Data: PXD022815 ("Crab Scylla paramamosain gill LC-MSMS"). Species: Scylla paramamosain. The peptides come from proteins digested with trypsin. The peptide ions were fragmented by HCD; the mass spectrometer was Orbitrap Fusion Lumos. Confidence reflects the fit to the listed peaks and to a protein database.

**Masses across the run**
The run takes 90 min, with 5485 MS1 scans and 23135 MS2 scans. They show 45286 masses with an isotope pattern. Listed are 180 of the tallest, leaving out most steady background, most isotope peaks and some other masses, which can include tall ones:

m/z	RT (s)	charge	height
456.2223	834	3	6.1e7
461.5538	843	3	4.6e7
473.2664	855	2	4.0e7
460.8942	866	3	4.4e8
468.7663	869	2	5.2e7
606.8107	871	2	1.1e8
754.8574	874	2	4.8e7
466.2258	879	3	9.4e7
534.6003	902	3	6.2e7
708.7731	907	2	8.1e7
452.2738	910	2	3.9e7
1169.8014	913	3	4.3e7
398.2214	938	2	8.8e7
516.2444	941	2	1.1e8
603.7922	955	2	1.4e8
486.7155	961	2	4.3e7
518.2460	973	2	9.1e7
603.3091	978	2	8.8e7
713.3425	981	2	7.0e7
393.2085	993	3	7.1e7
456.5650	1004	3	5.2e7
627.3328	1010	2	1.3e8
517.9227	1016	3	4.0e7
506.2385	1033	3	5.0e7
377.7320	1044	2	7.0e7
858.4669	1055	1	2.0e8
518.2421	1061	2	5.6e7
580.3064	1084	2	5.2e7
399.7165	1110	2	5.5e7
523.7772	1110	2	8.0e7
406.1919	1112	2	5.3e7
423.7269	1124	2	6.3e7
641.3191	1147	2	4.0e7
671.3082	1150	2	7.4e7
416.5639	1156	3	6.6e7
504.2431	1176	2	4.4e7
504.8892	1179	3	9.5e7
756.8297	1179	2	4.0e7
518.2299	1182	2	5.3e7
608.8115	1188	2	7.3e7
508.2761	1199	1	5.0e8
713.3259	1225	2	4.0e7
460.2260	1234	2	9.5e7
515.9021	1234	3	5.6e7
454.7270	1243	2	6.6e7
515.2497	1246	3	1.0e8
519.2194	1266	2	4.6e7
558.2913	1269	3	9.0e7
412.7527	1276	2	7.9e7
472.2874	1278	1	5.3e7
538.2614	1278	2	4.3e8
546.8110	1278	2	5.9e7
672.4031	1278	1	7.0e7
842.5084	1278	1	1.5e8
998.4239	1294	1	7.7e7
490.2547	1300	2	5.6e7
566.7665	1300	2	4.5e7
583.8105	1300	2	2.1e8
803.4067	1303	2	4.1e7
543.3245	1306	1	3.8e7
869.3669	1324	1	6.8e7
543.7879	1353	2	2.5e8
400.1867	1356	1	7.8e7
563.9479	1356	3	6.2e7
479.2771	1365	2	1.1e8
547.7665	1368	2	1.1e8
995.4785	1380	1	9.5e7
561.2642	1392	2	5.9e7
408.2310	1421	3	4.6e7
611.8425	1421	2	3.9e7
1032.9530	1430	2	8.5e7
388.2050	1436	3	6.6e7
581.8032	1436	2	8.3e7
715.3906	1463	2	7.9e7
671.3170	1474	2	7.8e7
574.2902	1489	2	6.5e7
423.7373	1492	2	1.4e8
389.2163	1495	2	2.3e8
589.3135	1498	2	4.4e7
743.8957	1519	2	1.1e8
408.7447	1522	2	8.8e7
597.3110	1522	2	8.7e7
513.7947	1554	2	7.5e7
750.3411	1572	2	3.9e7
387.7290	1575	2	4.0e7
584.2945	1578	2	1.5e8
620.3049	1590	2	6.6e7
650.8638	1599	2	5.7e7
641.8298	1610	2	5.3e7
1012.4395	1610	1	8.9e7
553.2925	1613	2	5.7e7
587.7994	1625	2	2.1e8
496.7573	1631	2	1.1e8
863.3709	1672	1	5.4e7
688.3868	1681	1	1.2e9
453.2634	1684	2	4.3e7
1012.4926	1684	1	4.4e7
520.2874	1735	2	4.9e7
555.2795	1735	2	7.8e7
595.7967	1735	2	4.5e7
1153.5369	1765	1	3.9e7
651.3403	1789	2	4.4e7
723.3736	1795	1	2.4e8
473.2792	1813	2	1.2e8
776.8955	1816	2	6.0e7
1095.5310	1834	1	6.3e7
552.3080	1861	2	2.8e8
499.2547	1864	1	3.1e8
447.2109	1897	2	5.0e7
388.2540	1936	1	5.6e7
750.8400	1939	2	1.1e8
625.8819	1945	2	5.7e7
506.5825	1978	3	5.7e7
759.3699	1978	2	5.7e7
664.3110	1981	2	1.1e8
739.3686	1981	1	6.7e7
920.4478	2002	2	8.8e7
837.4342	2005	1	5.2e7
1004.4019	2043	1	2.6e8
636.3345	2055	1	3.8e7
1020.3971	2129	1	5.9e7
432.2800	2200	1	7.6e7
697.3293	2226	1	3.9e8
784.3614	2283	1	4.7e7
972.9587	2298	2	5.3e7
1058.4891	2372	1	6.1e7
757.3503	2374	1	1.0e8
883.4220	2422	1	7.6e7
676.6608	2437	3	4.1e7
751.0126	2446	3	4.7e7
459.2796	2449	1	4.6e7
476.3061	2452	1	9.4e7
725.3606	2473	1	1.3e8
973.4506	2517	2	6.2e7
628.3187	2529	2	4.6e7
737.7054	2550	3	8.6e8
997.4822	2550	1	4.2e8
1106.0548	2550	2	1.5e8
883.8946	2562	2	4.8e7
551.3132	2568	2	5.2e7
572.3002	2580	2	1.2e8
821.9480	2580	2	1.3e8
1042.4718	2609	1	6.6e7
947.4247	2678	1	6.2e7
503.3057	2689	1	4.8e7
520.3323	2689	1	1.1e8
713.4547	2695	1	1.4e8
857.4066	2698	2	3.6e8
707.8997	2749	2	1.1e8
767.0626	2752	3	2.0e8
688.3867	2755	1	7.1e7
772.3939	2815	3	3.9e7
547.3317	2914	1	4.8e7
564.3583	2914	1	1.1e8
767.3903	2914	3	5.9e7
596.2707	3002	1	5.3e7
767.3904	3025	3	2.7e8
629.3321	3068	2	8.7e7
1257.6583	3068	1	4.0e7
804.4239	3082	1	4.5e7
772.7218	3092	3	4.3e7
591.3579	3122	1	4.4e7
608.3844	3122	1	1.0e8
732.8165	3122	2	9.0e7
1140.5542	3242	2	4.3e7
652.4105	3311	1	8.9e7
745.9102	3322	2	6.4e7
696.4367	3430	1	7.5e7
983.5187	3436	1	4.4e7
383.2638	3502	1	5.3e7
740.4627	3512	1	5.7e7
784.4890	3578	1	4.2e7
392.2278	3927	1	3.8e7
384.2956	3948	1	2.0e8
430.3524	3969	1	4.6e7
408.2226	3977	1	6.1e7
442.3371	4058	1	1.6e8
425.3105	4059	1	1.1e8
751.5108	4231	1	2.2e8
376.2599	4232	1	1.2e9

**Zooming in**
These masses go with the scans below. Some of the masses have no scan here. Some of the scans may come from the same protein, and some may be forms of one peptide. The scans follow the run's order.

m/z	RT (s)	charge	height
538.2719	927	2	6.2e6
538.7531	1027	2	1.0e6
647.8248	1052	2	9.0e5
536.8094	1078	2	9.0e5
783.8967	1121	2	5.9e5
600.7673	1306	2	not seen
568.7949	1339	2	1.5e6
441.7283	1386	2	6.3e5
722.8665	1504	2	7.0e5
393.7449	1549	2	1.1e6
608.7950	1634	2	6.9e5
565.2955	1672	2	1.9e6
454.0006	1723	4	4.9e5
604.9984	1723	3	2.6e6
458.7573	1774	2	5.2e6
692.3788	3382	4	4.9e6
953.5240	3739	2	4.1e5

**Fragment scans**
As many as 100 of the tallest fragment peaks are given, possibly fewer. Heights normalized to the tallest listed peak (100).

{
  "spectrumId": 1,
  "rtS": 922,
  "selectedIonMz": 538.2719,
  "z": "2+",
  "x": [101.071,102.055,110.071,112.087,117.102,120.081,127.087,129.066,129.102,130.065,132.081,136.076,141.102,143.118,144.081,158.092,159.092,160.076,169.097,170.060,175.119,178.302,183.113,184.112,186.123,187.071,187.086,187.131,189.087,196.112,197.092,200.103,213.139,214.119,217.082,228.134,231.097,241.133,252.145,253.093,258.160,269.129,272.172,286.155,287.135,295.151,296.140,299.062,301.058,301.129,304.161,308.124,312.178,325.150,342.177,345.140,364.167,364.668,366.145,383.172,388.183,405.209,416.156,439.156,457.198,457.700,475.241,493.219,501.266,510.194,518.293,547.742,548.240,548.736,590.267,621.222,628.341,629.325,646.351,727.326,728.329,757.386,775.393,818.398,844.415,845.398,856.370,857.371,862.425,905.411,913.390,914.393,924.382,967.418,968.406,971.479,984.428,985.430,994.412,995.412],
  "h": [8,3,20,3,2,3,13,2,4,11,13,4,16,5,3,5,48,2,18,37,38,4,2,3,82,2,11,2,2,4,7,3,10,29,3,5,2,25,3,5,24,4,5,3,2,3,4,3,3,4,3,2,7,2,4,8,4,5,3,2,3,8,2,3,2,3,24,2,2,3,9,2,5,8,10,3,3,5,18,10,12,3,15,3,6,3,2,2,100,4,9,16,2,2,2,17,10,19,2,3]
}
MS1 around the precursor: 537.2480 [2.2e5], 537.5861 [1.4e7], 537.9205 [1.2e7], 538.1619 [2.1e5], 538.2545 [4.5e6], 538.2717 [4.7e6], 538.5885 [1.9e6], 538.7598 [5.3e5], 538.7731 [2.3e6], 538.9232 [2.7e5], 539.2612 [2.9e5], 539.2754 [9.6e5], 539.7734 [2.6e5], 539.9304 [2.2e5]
Likeliest peptide: NVSEQLTER, very strong, 99%
From: Prohibitin (O3P69_003783, A0AAW0UET0)
Peak assignments: [(101.07, "imm(Q)"), (102.06, "imm(E)"), (112.09, "imm(R-NH3)"), (158.09, "y1-NH3"), (175.12, "y1"), (186.12, "a2"), (197.09, "b2-NH3"), (214.12, "b2"), (287.14, "y2-NH3"), (304.16, "y2"), (345.14, "int SEQ"), (388.18, "y3-NH3"), (405.21, "y3"), (501.27, "y4-NH3"), (518.29, "y4"), (628.34, "y5-H2O"), (629.33, "y5-NH3"), (646.35, "y5"), (757.39, "y6-H2O"), (775.39, "y6"), (844.42, "y7-H2O"), (845.40, "y7-NH3"), (862.43, "y7")]

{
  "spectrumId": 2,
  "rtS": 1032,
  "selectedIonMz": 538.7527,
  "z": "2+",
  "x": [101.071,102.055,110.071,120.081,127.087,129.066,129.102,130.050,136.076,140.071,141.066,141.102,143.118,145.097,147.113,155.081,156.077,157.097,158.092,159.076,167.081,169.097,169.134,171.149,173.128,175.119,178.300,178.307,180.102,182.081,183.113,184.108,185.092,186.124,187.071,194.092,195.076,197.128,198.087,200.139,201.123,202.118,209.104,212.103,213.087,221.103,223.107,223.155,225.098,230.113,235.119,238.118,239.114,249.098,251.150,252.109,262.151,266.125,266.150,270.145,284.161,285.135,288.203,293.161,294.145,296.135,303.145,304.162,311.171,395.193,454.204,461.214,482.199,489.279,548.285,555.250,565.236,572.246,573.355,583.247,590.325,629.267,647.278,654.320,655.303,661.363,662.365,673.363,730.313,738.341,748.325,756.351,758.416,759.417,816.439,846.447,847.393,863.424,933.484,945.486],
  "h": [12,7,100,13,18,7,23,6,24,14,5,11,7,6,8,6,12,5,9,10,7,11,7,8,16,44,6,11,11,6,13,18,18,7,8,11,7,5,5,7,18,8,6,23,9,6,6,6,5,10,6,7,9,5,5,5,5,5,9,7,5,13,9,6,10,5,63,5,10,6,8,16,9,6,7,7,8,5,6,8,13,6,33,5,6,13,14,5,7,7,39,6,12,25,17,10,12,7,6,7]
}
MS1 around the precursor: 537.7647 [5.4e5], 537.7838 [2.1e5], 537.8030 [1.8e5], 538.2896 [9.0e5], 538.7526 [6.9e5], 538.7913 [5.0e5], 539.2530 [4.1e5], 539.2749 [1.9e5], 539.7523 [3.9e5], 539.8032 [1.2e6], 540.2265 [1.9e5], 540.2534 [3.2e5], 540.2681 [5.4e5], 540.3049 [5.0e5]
Likeliest peptide: QTVTGEGTHF, very strong, 99%
From: Prohibitin (O3P69_003783, A0AAW0UET0)
Peak assignments: [(101.07, "a1"), (102.06, "imm(E)"), (110.07, "imm(H)"), (120.08, "imm(F)"), (202.12, "a2"), (212.10, "b2-H2O"), (213.09, "b2-NH3"), (230.11, "b2"), (285.14, "y2-H2O"), (296.14, "int GTH"), (303.15, "y2"), (311.17, "b3-H2O"), (461.21, "y4"), (572.25, "y5-H2O"), (629.27, "y6-H2O"), (647.28, "y6"), (655.30, "b7-H2O"), (730.31, "y7-H2O"), (748.33, "y7"), (756.35, "b8-H2O"), (847.39, "y8")]

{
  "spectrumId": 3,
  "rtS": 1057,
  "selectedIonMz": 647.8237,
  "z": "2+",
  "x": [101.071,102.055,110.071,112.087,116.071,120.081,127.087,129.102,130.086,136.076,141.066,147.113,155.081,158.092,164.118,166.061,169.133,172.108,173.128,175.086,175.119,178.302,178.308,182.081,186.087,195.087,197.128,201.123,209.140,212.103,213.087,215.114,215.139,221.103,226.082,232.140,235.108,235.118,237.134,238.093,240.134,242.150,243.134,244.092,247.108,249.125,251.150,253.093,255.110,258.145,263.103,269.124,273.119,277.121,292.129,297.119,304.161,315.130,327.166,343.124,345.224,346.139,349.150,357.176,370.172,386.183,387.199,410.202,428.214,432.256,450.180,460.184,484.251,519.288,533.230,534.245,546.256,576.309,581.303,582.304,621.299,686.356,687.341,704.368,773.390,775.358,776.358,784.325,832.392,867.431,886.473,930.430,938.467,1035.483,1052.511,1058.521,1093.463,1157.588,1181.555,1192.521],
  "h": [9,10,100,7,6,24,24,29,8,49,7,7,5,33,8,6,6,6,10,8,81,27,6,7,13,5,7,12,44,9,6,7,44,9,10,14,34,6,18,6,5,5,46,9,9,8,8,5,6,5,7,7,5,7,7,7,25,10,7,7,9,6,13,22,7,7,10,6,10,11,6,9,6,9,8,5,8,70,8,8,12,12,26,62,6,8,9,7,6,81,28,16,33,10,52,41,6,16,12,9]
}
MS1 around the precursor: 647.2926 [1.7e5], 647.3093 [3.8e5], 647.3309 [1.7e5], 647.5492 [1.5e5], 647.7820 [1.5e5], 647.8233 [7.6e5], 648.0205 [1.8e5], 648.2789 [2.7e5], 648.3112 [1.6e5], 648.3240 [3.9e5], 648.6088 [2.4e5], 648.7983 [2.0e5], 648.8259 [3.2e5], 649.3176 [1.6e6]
Likeliest peptide: LENAYQGSSIGR, very strong, 99%
From: Aldose 1-epimerase (O3P69_010438, A0AAW0TVN7)
Peak assignments: [(101.07, "imm(Q)"), (102.06, "imm(E)"), (112.09, "imm(R-NH3)"), (136.08, "imm(Y)"), (158.09, "y1-NH3"), (173.13, "int SI-CO"), (175.12, "y1"), (186.09, "int NA"), (201.12, "int SI"), (215.11, "y2-NH3"), (215.14, "a2"), (226.08, "int EN-H2O"), (232.14, "y2"), (235.11, "int AY"), (240.13, "int SIG-H2O"), (243.13, "b2"), (244.09, "int EN"), (255.11, "int QGS-H2O"), (258.15, "int SIG"), (273.12, "int QGS"), (292.13, "int YQ"), (297.12, "int ENA-H2O"), (315.13, "int ENA"), (345.22, "y3"), (349.15, "int NAY"), (357.18, "b3"), (410.20, "b4-H2O"), (428.21, "b4"), (432.26, "y4"), (519.29, "y5"), (576.31, "y6"), (686.36, "y7-H2O"), (687.34, "y7-NH3"), (704.37, "y7"), (776.36, "b7"), (867.43, "y8"), (938.47, "y9"), (1035.48, "y10-NH3"), (1052.51, "y10"), (1181.56, "y11")]

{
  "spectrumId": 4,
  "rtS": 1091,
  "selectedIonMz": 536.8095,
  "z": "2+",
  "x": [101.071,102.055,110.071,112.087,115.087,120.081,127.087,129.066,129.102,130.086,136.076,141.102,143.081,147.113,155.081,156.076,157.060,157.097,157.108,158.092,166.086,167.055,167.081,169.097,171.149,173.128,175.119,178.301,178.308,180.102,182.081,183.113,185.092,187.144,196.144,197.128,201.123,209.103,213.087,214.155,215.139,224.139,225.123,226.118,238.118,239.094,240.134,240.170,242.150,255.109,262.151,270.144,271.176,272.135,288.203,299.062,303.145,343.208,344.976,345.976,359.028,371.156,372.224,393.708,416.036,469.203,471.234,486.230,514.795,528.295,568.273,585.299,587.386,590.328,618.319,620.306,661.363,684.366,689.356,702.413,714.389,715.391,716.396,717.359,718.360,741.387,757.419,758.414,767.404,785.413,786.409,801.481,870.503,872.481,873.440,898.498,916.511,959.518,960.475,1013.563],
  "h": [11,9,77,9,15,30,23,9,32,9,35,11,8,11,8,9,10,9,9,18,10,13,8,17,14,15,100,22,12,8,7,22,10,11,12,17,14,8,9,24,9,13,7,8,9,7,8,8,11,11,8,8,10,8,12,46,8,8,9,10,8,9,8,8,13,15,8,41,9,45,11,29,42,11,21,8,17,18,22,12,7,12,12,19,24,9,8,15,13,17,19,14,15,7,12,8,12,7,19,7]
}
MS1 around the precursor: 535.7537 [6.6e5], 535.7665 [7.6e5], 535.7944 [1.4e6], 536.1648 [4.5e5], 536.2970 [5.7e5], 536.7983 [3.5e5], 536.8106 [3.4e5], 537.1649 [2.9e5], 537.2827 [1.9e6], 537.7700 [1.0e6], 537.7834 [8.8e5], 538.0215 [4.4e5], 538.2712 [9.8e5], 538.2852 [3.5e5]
Likeliest peptide: RDVDVVTIR, very strong, 99%
From: Isocitrate dehydrogenase [NAD] subunit, mitochondrial (O3P69_011503, A0AAW0T9F0)
Peak assignments: [(112.09, "imm(R-NH3)"), (157.11, "y1-H2O"), (158.09, "y1-NH3"), (175.12, "y1"), (255.11, "b2-NH3"), (271.18, "y2-NH3"), (272.14, "b2"), (288.20, "y2"), (343.21, "a3"), (372.22, "y3-NH3"), (469.20, "b4-NH3"), (486.23, "b4"), (528.30, "precursor-NH3(2+)"), (568.27, "b5-NH3"), (585.30, "b5"), (587.39, "y5"), (684.37, "b6"), (702.41, "y6"), (757.42, "a7"), (767.40, "b7-H2O"), (785.41, "b7"), (801.48, "y7"), (870.50, "a8"), (898.50, "b8"), (916.51, "y8")]

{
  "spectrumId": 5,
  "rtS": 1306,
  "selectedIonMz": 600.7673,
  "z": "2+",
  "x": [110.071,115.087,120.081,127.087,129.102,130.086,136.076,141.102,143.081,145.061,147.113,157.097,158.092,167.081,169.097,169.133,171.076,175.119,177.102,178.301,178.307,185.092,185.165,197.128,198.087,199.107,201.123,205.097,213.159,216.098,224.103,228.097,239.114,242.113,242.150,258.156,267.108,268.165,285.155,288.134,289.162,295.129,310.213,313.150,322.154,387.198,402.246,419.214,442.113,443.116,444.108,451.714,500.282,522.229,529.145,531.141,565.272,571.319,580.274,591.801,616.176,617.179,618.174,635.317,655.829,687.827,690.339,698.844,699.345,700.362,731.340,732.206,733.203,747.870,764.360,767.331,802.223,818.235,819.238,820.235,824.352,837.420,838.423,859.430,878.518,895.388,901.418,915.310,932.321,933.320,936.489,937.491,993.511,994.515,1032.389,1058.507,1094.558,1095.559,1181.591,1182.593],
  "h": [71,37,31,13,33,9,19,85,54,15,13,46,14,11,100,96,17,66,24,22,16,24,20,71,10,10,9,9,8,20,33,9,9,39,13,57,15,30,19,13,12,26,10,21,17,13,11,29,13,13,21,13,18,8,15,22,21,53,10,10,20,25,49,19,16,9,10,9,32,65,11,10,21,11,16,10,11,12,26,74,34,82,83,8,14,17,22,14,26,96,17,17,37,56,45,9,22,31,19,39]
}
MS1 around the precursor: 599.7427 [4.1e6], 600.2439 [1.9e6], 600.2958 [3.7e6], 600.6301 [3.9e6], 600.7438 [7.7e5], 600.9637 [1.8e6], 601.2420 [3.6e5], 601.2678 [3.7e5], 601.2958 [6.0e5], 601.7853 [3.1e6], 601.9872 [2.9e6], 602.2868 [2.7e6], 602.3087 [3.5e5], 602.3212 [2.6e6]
Likeliest peptide: GFTAGSDFENR, strong, 90%
From: Beta-galactosidase (O3P69_016055, A0AAW0TC69)
Peak assignments: [(120.08, "imm(F)"), (158.09, "y1-NH3"), (175.12, "y1"), (177.10, "a2"), (205.10, "b2"), (288.13, "b3-H2O"), (289.16, "y2"), (565.27, "y4"), (767.33, "y6"), (824.35, "y7"), (895.39, "y8")]

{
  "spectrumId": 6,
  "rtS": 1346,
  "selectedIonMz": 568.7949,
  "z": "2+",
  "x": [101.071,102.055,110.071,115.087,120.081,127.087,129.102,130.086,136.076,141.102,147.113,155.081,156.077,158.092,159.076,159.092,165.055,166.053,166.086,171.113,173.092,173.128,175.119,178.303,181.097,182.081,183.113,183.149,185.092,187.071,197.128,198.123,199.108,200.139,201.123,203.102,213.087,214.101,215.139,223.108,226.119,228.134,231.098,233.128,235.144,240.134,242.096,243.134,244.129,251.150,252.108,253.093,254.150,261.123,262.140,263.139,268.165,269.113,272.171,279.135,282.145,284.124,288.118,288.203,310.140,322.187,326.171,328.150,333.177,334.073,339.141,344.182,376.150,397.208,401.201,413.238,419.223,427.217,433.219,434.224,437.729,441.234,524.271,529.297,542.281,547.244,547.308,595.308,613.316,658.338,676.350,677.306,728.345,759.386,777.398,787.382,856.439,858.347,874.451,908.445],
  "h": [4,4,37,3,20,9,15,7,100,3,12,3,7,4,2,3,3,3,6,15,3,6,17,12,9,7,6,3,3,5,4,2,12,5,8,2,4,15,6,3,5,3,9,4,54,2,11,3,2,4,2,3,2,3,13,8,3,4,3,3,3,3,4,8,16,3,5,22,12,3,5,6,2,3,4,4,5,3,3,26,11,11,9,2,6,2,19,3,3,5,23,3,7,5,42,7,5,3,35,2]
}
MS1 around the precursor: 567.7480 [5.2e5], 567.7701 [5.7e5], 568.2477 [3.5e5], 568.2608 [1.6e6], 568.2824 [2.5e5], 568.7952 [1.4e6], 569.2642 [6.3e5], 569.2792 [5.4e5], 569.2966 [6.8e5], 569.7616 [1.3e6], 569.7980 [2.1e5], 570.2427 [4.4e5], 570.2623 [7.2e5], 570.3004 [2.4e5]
Likeliest peptide: VYPTELTADK, very strong, 99%
From: Galectin (O3P69_018574, A0AAW0T3N2)
Peak assignments: [(102.06, "imm(E)"), (129.10, "y1-H2O"), (130.09, "y1-NH3"), (136.08, "imm(Y)"), (147.11, "y1"), (155.08, "int TA-H2O"), (159.08, "int AD-CO"), (171.11, "int PT-CO"), (173.09, "int TA"), (181.10, "int PT-H2O"), (187.07, "int AD"), (197.13, "int LT-H2O"), (199.11, "int PT"), (203.10, "int TE-CO"), (213.09, "int TE-H2O"), (215.14, "int LT"), (231.10, "int TE"), (233.13, "int YP-CO"), (235.14, "a2"), (243.13, "int EL"), (244.13, "y2-H2O"), (261.12, "int YP"), (262.14, "y2"), (263.14, "b2"), (288.12, "int TAD"), (310.14, "int PTE-H2O"), (326.17, "int TEL-H2O"), (328.15, "int PTE"), (333.18, "y3"), (344.18, "int TEL"), (401.20, "int LTAD"), (434.22, "y4"), (437.73, "y8(2+)"), (441.23, "int PTEL"), (529.30, "y5-H2O"), (542.28, "int PTELT"), (547.31, "y5"), (613.32, "int PTELTA"), (658.34, "y6-H2O"), (676.35, "y6"), (759.39, "y7-H2O"), (777.40, "y7"), (856.44, "y8-H2O"), (874.45, "y8")]

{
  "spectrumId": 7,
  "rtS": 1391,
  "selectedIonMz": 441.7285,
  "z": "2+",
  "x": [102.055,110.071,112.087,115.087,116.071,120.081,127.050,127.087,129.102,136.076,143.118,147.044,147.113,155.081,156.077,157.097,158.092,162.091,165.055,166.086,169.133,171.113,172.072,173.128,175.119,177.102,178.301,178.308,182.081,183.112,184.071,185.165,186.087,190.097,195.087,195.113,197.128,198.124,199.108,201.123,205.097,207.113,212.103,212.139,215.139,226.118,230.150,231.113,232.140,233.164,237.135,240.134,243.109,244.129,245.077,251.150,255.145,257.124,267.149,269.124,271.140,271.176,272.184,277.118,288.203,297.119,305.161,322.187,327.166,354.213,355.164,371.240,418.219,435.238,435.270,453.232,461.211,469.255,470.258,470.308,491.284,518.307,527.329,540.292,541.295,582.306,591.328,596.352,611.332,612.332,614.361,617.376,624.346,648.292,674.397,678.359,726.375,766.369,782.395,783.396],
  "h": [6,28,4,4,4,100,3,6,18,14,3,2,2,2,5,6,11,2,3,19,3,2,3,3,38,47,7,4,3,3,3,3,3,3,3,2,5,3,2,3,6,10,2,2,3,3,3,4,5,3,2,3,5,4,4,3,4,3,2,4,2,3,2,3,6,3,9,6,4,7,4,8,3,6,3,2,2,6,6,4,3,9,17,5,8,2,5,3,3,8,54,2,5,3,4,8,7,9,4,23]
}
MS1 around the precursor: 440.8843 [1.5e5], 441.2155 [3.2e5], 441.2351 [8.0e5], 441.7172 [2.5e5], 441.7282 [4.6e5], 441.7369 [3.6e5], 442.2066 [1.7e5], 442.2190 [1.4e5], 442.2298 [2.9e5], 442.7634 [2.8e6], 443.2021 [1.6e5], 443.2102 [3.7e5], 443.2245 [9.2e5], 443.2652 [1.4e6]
Likeliest peptide: GFSGVM[+15.9949]LR, weak, 60%
From: Complex I-49kD (O3P69_011595, A0AAW0T8G9), if the peptide is right
Peak assignments: [(112.09, "imm(R-NH3)"), (120.08, "imm(F)"), (158.09, "y1-NH3"), (175.12, "y1"), (177.10, "a2"), (205.10, "b2"), (226.12, "int SGV-H2O"), (244.13, "int SGV"), (271.18, "y2-NH3"), (288.20, "y2"), (371.24, "y3-CH4SO"), (435.24, "y3"), (470.31, "y4-CH4SO"), (527.33, "y5-CH4SO"), (591.33, "y5"), (614.36, "y6-CH4SO"), (678.36, "y6")]

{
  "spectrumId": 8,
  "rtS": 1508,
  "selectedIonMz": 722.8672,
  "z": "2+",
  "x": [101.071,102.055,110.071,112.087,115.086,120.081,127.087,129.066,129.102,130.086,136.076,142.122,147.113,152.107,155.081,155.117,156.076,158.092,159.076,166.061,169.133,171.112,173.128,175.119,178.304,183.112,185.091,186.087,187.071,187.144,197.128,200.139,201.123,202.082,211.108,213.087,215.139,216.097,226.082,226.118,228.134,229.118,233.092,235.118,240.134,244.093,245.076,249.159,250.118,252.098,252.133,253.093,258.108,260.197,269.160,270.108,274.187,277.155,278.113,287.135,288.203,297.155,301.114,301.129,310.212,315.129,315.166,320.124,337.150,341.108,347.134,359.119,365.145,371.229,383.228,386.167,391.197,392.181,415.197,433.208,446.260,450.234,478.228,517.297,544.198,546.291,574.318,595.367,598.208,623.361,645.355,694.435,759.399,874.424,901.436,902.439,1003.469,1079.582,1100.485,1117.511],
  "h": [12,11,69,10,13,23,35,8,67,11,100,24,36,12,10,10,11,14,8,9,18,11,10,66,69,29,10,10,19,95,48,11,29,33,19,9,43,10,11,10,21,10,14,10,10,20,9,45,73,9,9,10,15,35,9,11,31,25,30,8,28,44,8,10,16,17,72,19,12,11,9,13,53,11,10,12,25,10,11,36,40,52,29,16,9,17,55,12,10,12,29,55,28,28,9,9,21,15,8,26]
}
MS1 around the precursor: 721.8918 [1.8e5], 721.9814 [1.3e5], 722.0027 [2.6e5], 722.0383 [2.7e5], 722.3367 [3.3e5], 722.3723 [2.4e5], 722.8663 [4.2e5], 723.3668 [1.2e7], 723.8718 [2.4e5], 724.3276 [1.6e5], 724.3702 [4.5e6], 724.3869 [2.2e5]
Likeliest peptide: LTLNEDNAGAGEIK, very strong, 99%
From: Galectin (O3P69_018574, A0AAW0T3N2)
Peak assignments: [(102.06, "imm(E)"), (129.10, "y1-H2O"), (130.09, "y1-NH3"), (147.11, "y1"), (186.09, "int GAG"), (187.14, "a2"), (197.13, "b2-H2O"), (215.14, "b2"), (258.11, "int AGE"), (260.20, "y2"), (301.11, "int DNA"), (310.21, "b3-H2O"), (315.13, "int GAGE"), (341.11, "int NED-H2O"), (359.12, "int NED"), (371.23, "y3-H2O"), (446.26, "y4"), (517.30, "y5"), (574.32, "y6"), (645.36, "y7"), (759.40, "y8"), (874.42, "y9"), (1003.47, "y10"), (1100.49, "y11-NH3"), (1117.51, "y11")]

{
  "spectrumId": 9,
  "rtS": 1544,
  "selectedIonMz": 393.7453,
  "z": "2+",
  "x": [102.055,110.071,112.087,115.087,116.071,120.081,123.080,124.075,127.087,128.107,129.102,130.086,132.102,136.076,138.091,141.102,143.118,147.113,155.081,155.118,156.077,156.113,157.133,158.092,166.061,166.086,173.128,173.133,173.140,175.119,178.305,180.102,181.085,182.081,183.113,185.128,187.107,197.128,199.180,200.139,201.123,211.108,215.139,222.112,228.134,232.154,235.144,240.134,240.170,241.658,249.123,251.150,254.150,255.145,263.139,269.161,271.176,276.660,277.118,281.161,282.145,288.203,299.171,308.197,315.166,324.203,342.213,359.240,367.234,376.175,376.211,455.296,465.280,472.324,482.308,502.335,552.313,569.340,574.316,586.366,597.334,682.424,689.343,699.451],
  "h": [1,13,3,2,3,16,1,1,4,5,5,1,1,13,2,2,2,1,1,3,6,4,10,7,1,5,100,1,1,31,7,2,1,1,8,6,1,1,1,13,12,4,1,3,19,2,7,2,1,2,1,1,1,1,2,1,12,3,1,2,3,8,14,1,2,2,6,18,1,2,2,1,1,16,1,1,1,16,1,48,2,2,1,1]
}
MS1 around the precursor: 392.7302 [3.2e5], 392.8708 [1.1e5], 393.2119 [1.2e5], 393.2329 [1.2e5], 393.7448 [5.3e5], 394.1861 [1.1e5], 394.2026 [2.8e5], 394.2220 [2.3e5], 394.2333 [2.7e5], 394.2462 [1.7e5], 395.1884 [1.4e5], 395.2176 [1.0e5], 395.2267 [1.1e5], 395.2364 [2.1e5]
Likeliest peptide: SLNLAIR, very strong, 99%
From: Isocitrate dehydrogenase [NAD] subunit, mitochondrial (O3P69_011503, A0AAW0T9F0)
Peak assignments: [(112.09, "imm(R-NH3)"), (157.13, "int LA-CO"), (158.09, "y1-NH3"), (173.13, "a2"), (175.12, "y1"), (183.11, "b2-H2O"), (185.13, "int LA"), (200.14, "int LN-CO"), (201.12, "b2"), (228.13, "int LN"), (271.18, "y2-NH3"), (288.20, "y2"), (299.17, "int NLA"), (315.17, "b3"), (342.21, "y3-NH3"), (359.24, "y3"), (455.30, "y4-NH3"), (472.32, "y4"), (569.34, "y5-NH3"), (586.37, "y5"), (682.42, "y6-NH3"), (699.45, "y6")]

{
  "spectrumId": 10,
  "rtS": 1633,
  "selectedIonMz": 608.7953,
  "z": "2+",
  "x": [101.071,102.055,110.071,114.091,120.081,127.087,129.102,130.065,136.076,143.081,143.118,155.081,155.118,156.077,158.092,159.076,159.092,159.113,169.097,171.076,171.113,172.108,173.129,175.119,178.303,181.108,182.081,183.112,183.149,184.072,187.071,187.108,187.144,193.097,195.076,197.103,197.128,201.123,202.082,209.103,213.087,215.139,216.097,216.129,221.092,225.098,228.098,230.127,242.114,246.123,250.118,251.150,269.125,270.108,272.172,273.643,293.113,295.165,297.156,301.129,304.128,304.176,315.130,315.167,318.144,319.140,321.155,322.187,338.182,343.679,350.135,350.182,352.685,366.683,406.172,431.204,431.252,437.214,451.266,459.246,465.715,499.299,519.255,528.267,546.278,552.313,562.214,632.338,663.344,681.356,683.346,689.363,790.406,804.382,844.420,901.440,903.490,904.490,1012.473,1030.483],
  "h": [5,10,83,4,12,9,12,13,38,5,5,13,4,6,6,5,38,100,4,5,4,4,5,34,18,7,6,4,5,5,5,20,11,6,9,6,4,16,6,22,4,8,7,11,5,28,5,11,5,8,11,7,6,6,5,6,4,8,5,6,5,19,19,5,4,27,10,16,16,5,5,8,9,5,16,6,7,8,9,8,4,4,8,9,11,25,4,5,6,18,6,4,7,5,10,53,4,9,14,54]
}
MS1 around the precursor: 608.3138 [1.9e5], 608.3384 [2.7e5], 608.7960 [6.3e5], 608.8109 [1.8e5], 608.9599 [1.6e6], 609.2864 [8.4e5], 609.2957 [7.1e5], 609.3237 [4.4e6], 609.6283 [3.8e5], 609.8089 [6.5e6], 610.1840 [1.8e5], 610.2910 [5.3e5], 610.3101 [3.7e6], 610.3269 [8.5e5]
Likeliest peptide: SVEGYETLYR, very strong, 99%
From: Isocitrate dehydrogenase [NAD] subunit, mitochondrial (O3P69_011503, A0AAW0T9F0)
Peak assignments: [(102.06, "imm(E)"), (136.08, "imm(Y)"), (158.09, "y1-NH3"), (159.11, "a2"), (169.10, "b2-H2O"), (175.12, "y1"), (187.11, "b2"), (321.16, "y2-NH3"), (338.18, "y2"), (350.14, "int EGY"), (451.27, "y3"), (552.31, "y4"), (663.34, "y5-H2O"), (681.36, "y5"), (844.42, "y6"), (901.44, "y7"), (1012.47, "y8-H2O"), (1030.48, "y8")]

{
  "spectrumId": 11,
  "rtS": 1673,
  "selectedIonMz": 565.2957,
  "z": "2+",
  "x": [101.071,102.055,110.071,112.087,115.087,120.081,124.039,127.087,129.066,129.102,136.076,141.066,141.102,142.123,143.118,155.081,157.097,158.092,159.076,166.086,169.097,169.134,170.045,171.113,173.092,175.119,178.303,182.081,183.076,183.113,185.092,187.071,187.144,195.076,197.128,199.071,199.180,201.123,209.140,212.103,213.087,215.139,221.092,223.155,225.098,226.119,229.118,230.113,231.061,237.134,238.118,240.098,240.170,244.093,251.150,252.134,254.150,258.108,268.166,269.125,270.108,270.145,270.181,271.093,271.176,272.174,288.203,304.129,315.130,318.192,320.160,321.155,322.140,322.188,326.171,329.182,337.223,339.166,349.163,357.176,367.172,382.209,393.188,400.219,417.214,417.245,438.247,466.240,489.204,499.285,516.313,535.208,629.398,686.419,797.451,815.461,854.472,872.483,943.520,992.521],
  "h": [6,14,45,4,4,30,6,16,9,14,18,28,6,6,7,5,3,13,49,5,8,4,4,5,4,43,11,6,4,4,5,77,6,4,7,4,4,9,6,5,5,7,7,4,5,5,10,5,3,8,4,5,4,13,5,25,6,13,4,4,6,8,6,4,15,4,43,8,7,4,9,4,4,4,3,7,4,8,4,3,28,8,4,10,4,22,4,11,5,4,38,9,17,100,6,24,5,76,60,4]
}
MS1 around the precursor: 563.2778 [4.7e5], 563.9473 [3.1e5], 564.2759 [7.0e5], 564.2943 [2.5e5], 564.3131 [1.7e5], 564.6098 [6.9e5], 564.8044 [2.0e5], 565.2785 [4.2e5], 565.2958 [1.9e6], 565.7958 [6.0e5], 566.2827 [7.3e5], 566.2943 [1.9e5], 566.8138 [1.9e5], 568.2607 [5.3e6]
Likeliest peptide: GEAGEGLVELR, very strong, 99%
From: Prohibitin (O3P69_003783, A0AAW0UET0)
Peak assignments: [(101.07, "int AG-CO"), (102.06, "imm(E)"), (112.09, "imm(R-NH3)"), (129.07, "int AG"), (143.12, "int GL-CO"), (158.09, "y1-NH3"), (159.08, "a2"), (171.11, "int GL"), (175.12, "y1"), (187.07, "b2"), (201.12, "int VE-CO"), (229.12, "int VE"), (230.11, "a3"), (240.10, "b3-H2O"), (244.09, "int GEG"), (258.11, "b3"), (270.18, "int GLV"), (271.18, "y2-NH3"), (288.20, "y2"), (315.13, "b4"), (357.18, "int GEGL"), (400.22, "y3-NH3"), (417.25, "y3"), (499.29, "y4-NH3"), (516.31, "y4"), (629.40, "y5"), (686.42, "y6"), (797.45, "y7-H2O"), (815.46, "y7"), (854.47, "y8-H2O"), (872.48, "y8"), (943.52, "y9")]

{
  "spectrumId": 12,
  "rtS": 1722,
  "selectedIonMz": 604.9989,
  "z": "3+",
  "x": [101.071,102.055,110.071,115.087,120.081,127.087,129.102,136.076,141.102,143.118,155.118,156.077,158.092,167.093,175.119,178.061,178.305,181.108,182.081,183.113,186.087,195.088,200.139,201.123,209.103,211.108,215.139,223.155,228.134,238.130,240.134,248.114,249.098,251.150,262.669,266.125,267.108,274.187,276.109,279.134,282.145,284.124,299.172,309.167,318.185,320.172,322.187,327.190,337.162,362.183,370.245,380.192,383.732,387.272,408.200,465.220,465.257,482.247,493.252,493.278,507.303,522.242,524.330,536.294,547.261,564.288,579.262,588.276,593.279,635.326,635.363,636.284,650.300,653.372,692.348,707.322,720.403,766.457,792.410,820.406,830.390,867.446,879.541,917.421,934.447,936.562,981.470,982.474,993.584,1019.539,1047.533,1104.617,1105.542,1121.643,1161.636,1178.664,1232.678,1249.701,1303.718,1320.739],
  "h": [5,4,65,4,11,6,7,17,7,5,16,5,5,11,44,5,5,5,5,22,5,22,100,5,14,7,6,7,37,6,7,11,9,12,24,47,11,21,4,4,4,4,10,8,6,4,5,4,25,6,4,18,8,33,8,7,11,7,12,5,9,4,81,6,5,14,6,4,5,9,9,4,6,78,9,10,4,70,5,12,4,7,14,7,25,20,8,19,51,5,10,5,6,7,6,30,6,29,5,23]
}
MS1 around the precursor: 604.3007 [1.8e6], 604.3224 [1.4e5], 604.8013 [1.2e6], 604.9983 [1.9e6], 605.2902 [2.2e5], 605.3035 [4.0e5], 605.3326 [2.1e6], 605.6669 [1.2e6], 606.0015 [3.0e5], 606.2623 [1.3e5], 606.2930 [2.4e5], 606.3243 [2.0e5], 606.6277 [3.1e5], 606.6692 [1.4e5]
Likeliest peptide: NLAGHAAGQGGLLEHLVR, very strong, 99%
From: Aldose 1-epimerase (O3P69_010438, A0AAW0TVN7)
Peak assignments: [(101.07, "imm(Q)"), (102.06, "imm(E)"), (110.07, "imm(H)"), (158.09, "y1-NH3"), (167.09, "int GH-CO"), (175.12, "y1"), (181.11, "int HA-CO"), (186.09, "int GQ"), (195.09, "int GH"), (200.14, "a2"), (209.10, "int HA"), (211.11, "b2-NH3"), (223.16, "int HL-CO"), (228.13, "b2"), (249.10, "int EH-H2O"), (251.15, "int HL"), (262.67, "y4(2+)"), (266.13, "int AGH"), (267.11, "int EH"), (274.19, "y2"), (282.15, "b3-NH3"), (299.17, "b3"), (318.19, "y5-H2O(2+)"), (327.19, "y5(2+)"), (337.16, "int AGHA"), (362.18, "int LEH-H2O"), (370.25, "y3-NH3"), (380.19, "int LEH"), (383.73, "y6(2+)"), (387.27, "y3"), (465.26, "a5"), (493.25, "b5"), (493.28, "int LLEH"), (507.30, "y4-NH3"), (524.33, "y4"), (536.29, "a6"), (547.26, "b6-NH3"), (564.29, "b6"), (635.33, "b7"), (635.36, "y5-H2O"), (653.37, "y5"), (692.35, "b8"), (720.40, "y14-H2O(2+)"), (766.46, "y6"), (792.41, "a9"), (820.41, "b9"), (879.54, "y7"), (917.42, "b11-NH3"), (934.45, "b11"), (936.56, "y8"), (993.58, "y9"), (1019.54, "a12"), (1047.53, "b12"), (1104.62, "y10-NH3"), (1121.64, "y10"), (1161.64, "y11-NH3"), (1178.66, "y11"), (1232.68, "y12-NH3"), (1249.70, "y12"), (1303.72, "y13-NH3"), (1320.74, "y13")]

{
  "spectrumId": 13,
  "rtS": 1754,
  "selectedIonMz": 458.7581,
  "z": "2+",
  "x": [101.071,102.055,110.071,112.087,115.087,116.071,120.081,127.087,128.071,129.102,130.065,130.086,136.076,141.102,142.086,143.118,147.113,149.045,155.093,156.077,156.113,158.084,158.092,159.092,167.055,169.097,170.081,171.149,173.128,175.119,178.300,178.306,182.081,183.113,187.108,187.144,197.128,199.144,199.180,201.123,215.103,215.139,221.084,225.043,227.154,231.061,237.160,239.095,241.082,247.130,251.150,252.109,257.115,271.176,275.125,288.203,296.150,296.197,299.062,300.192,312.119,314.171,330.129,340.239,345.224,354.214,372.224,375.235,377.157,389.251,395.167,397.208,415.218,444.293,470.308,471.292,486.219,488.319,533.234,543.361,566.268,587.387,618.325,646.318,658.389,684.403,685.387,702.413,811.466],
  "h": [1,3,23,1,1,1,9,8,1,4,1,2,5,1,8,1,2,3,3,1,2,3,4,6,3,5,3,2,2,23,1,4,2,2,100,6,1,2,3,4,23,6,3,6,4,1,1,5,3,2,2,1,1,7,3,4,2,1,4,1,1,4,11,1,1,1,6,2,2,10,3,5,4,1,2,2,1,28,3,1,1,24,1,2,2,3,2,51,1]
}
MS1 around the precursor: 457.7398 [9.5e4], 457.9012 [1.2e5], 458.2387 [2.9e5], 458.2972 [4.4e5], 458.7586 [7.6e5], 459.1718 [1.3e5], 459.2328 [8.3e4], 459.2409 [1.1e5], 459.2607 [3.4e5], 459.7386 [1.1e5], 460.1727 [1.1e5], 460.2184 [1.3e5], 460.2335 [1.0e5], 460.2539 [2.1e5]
Compared with scan 4, this peptide measures about 156.10 Da lighter. The peaks in common include that scan's y1, y2, y5 and y6. Moved by the same mass: scan 4's b4 to 330.13 (b3 here).
Likeliest peptide: DVDVVTIR, very strong, 99%
From: Isocitrate dehydrogenase [NAD] subunit, mitochondrial (O3P69_011503, A0AAW0T9F0)
Peak assignments: [(112.09, "imm(R-NH3)"), (158.09, "y1-NH3"), (171.15, "int VV-CO"), (173.13, "int VT-CO"), (175.12, "y1"), (183.11, "int VT-H2O"), (187.11, "a2"), (187.14, "int TI-CO"), (197.13, "int TI-H2O"), (199.14, "int VV"), (201.12, "int VT"), (215.10, "b2"), (215.14, "int TI"), (271.18, "y2-NH3"), (288.20, "y2"), (300.19, "int VVT"), (312.12, "b3-H2O"), (314.17, "int VDV"), (330.13, "b3"), (372.22, "y3-NH3"), (389.25, "y3"), (415.22, "int DVVT"), (470.31, "y4-H2O"), (471.29, "y4-NH3"), (488.32, "y4"), (587.39, "y5"), (684.40, "y6-H2O"), (685.39, "y6-NH3"), (702.41, "y6")]

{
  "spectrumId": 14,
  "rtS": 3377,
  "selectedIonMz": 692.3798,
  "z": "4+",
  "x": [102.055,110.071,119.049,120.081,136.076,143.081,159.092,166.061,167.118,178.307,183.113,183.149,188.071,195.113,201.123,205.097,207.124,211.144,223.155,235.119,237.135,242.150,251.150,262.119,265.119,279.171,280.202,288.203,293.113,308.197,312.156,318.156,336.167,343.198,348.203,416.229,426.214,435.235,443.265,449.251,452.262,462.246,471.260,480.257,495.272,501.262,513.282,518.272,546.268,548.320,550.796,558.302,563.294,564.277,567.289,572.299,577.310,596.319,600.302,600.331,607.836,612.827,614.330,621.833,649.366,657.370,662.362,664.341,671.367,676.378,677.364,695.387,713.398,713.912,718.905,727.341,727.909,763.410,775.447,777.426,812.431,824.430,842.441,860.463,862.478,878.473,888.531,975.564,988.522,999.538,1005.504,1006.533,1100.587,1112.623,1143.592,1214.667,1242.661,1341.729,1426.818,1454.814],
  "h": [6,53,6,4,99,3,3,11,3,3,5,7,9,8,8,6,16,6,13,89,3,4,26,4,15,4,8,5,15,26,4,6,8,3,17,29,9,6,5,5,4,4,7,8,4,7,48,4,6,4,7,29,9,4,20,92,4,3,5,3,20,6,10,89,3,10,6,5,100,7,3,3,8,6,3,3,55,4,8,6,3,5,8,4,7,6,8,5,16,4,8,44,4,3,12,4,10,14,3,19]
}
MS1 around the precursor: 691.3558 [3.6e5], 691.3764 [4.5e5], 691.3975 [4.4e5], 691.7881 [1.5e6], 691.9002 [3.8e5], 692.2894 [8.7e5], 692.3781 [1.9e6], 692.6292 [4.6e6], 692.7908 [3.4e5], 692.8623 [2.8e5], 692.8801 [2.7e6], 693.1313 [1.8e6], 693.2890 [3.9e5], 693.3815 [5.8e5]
Likeliest peptide: unidentified

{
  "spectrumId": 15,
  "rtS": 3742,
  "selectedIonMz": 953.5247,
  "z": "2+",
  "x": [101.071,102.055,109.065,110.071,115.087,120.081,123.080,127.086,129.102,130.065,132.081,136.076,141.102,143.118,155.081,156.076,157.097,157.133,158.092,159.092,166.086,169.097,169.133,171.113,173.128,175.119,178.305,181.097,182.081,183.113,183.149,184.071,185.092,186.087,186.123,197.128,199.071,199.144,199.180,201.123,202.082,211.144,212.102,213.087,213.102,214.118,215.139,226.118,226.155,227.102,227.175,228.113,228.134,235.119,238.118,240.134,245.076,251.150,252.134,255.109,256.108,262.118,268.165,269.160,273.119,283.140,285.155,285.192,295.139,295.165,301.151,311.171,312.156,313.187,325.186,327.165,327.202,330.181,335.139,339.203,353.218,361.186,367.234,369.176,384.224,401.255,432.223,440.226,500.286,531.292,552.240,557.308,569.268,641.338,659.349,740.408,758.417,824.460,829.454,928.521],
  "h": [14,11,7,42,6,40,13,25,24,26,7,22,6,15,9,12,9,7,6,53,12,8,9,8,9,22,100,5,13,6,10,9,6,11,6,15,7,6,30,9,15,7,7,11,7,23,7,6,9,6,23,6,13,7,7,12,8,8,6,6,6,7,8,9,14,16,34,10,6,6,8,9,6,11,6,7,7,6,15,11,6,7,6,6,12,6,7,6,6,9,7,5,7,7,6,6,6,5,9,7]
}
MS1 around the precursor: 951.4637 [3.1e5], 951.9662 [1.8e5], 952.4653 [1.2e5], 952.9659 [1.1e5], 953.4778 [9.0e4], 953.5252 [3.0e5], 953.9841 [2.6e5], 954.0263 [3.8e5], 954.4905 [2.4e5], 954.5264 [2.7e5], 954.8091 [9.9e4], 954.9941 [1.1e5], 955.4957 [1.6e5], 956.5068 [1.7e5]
Likeliest peptide: VGQIGFGVAVVGGVVNSALY, strong, 90%
From: Prohibitin (O3P69_003783, A0AAW0UET0)
Peak assignments: [(101.07, "imm(Q)"), (120.08, "imm(F)"), (129.10, "a2"), (136.08, "imm(Y)"), (157.10, "b2"), (182.08, "y1"), (285.16, "b3"), (295.17, "y2"), (641.34, "b7-H2O"), (659.35, "b7"), (740.41, "b8-H2O"), (758.42, "b8"), (829.45, "b9"), (928.52, "b10")]

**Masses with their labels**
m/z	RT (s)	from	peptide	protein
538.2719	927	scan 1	NVSEQLTER	Prohibitin (A0AAW0UET0)
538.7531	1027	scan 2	QTVTGEGTHF	Prohibitin (A0AAW0UET0)
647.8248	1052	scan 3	LENAYQGSSIGR	Aldose 1-epimerase (A0AAW0TVN7)
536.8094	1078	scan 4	RDVDVVTIR	Isocitrate dehydrogenase [NAD] subunit, mitochondrial (A0AAW0T9F0)
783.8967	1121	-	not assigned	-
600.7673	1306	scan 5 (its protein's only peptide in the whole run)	GFTAGSDFENR	Beta-galactosidase (A0AAW0TC69) (rests on one peptide)
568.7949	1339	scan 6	VYPTELTADK	Galectin (A0AAW0T3N2)
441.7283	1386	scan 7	GFSGVM[+15.9949]LR (uncertain)	Complex I-49kD (A0AAW0T8G9), if the peptide is right
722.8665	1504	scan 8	LTLNEDNAGAGEIK	Galectin (A0AAW0T3N2)
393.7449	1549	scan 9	SLNLAIR	Isocitrate dehydrogenase [NAD] subunit, mitochondrial (A0AAW0T9F0)
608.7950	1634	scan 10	SVEGYETLYR	Isocitrate dehydrogenase [NAD] subunit, mitochondrial (A0AAW0T9F0)
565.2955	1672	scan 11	GEAGEGLVELR	Prohibitin (A0AAW0UET0)
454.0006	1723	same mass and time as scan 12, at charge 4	NLAGHAAGQGGLLEHLVR	Aldose 1-epimerase (A0AAW0TVN7)
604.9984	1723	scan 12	NLAGHAAGQGGLLEHLVR	Aldose 1-epimerase (A0AAW0TVN7)
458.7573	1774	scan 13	DVDVVTIR	Isocitrate dehydrogenase [NAD] subunit, mitochondrial (A0AAW0T9F0)
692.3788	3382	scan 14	not assigned	-
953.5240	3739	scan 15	VGQIGFGVAVVGGVVNSALY	Prohibitin (A0AAW0UET0)

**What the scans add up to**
- Scans 1, 2, 11 and 15: 4 peptides of Prohibitin (O3P69_003783, A0AAW0UET0). These scans cover residues 12-31, 50-59, 152-160 and 232-242 of its 275 residues.
- Scans 3 and 12: 2 peptides of Aldose 1-epimerase (O3P69_010438, A0AAW0TVN7). These scans cover residues 94-105 and 208-225 of its 378 residues.
- Scans 4, 9, 10 and 13: 4 peptides of Isocitrate dehydrogenase [NAD] subunit, mitochondrial (O3P69_011503, A0AAW0T9F0). These scans cover residues 102-108 and 122-139 of its 357 residues.
- Scans 6 and 8: 2 peptides of Galectin (O3P69_018574, A0AAW0T3N2). These scans cover residues 272-281 and 416-429 of its 440 residues.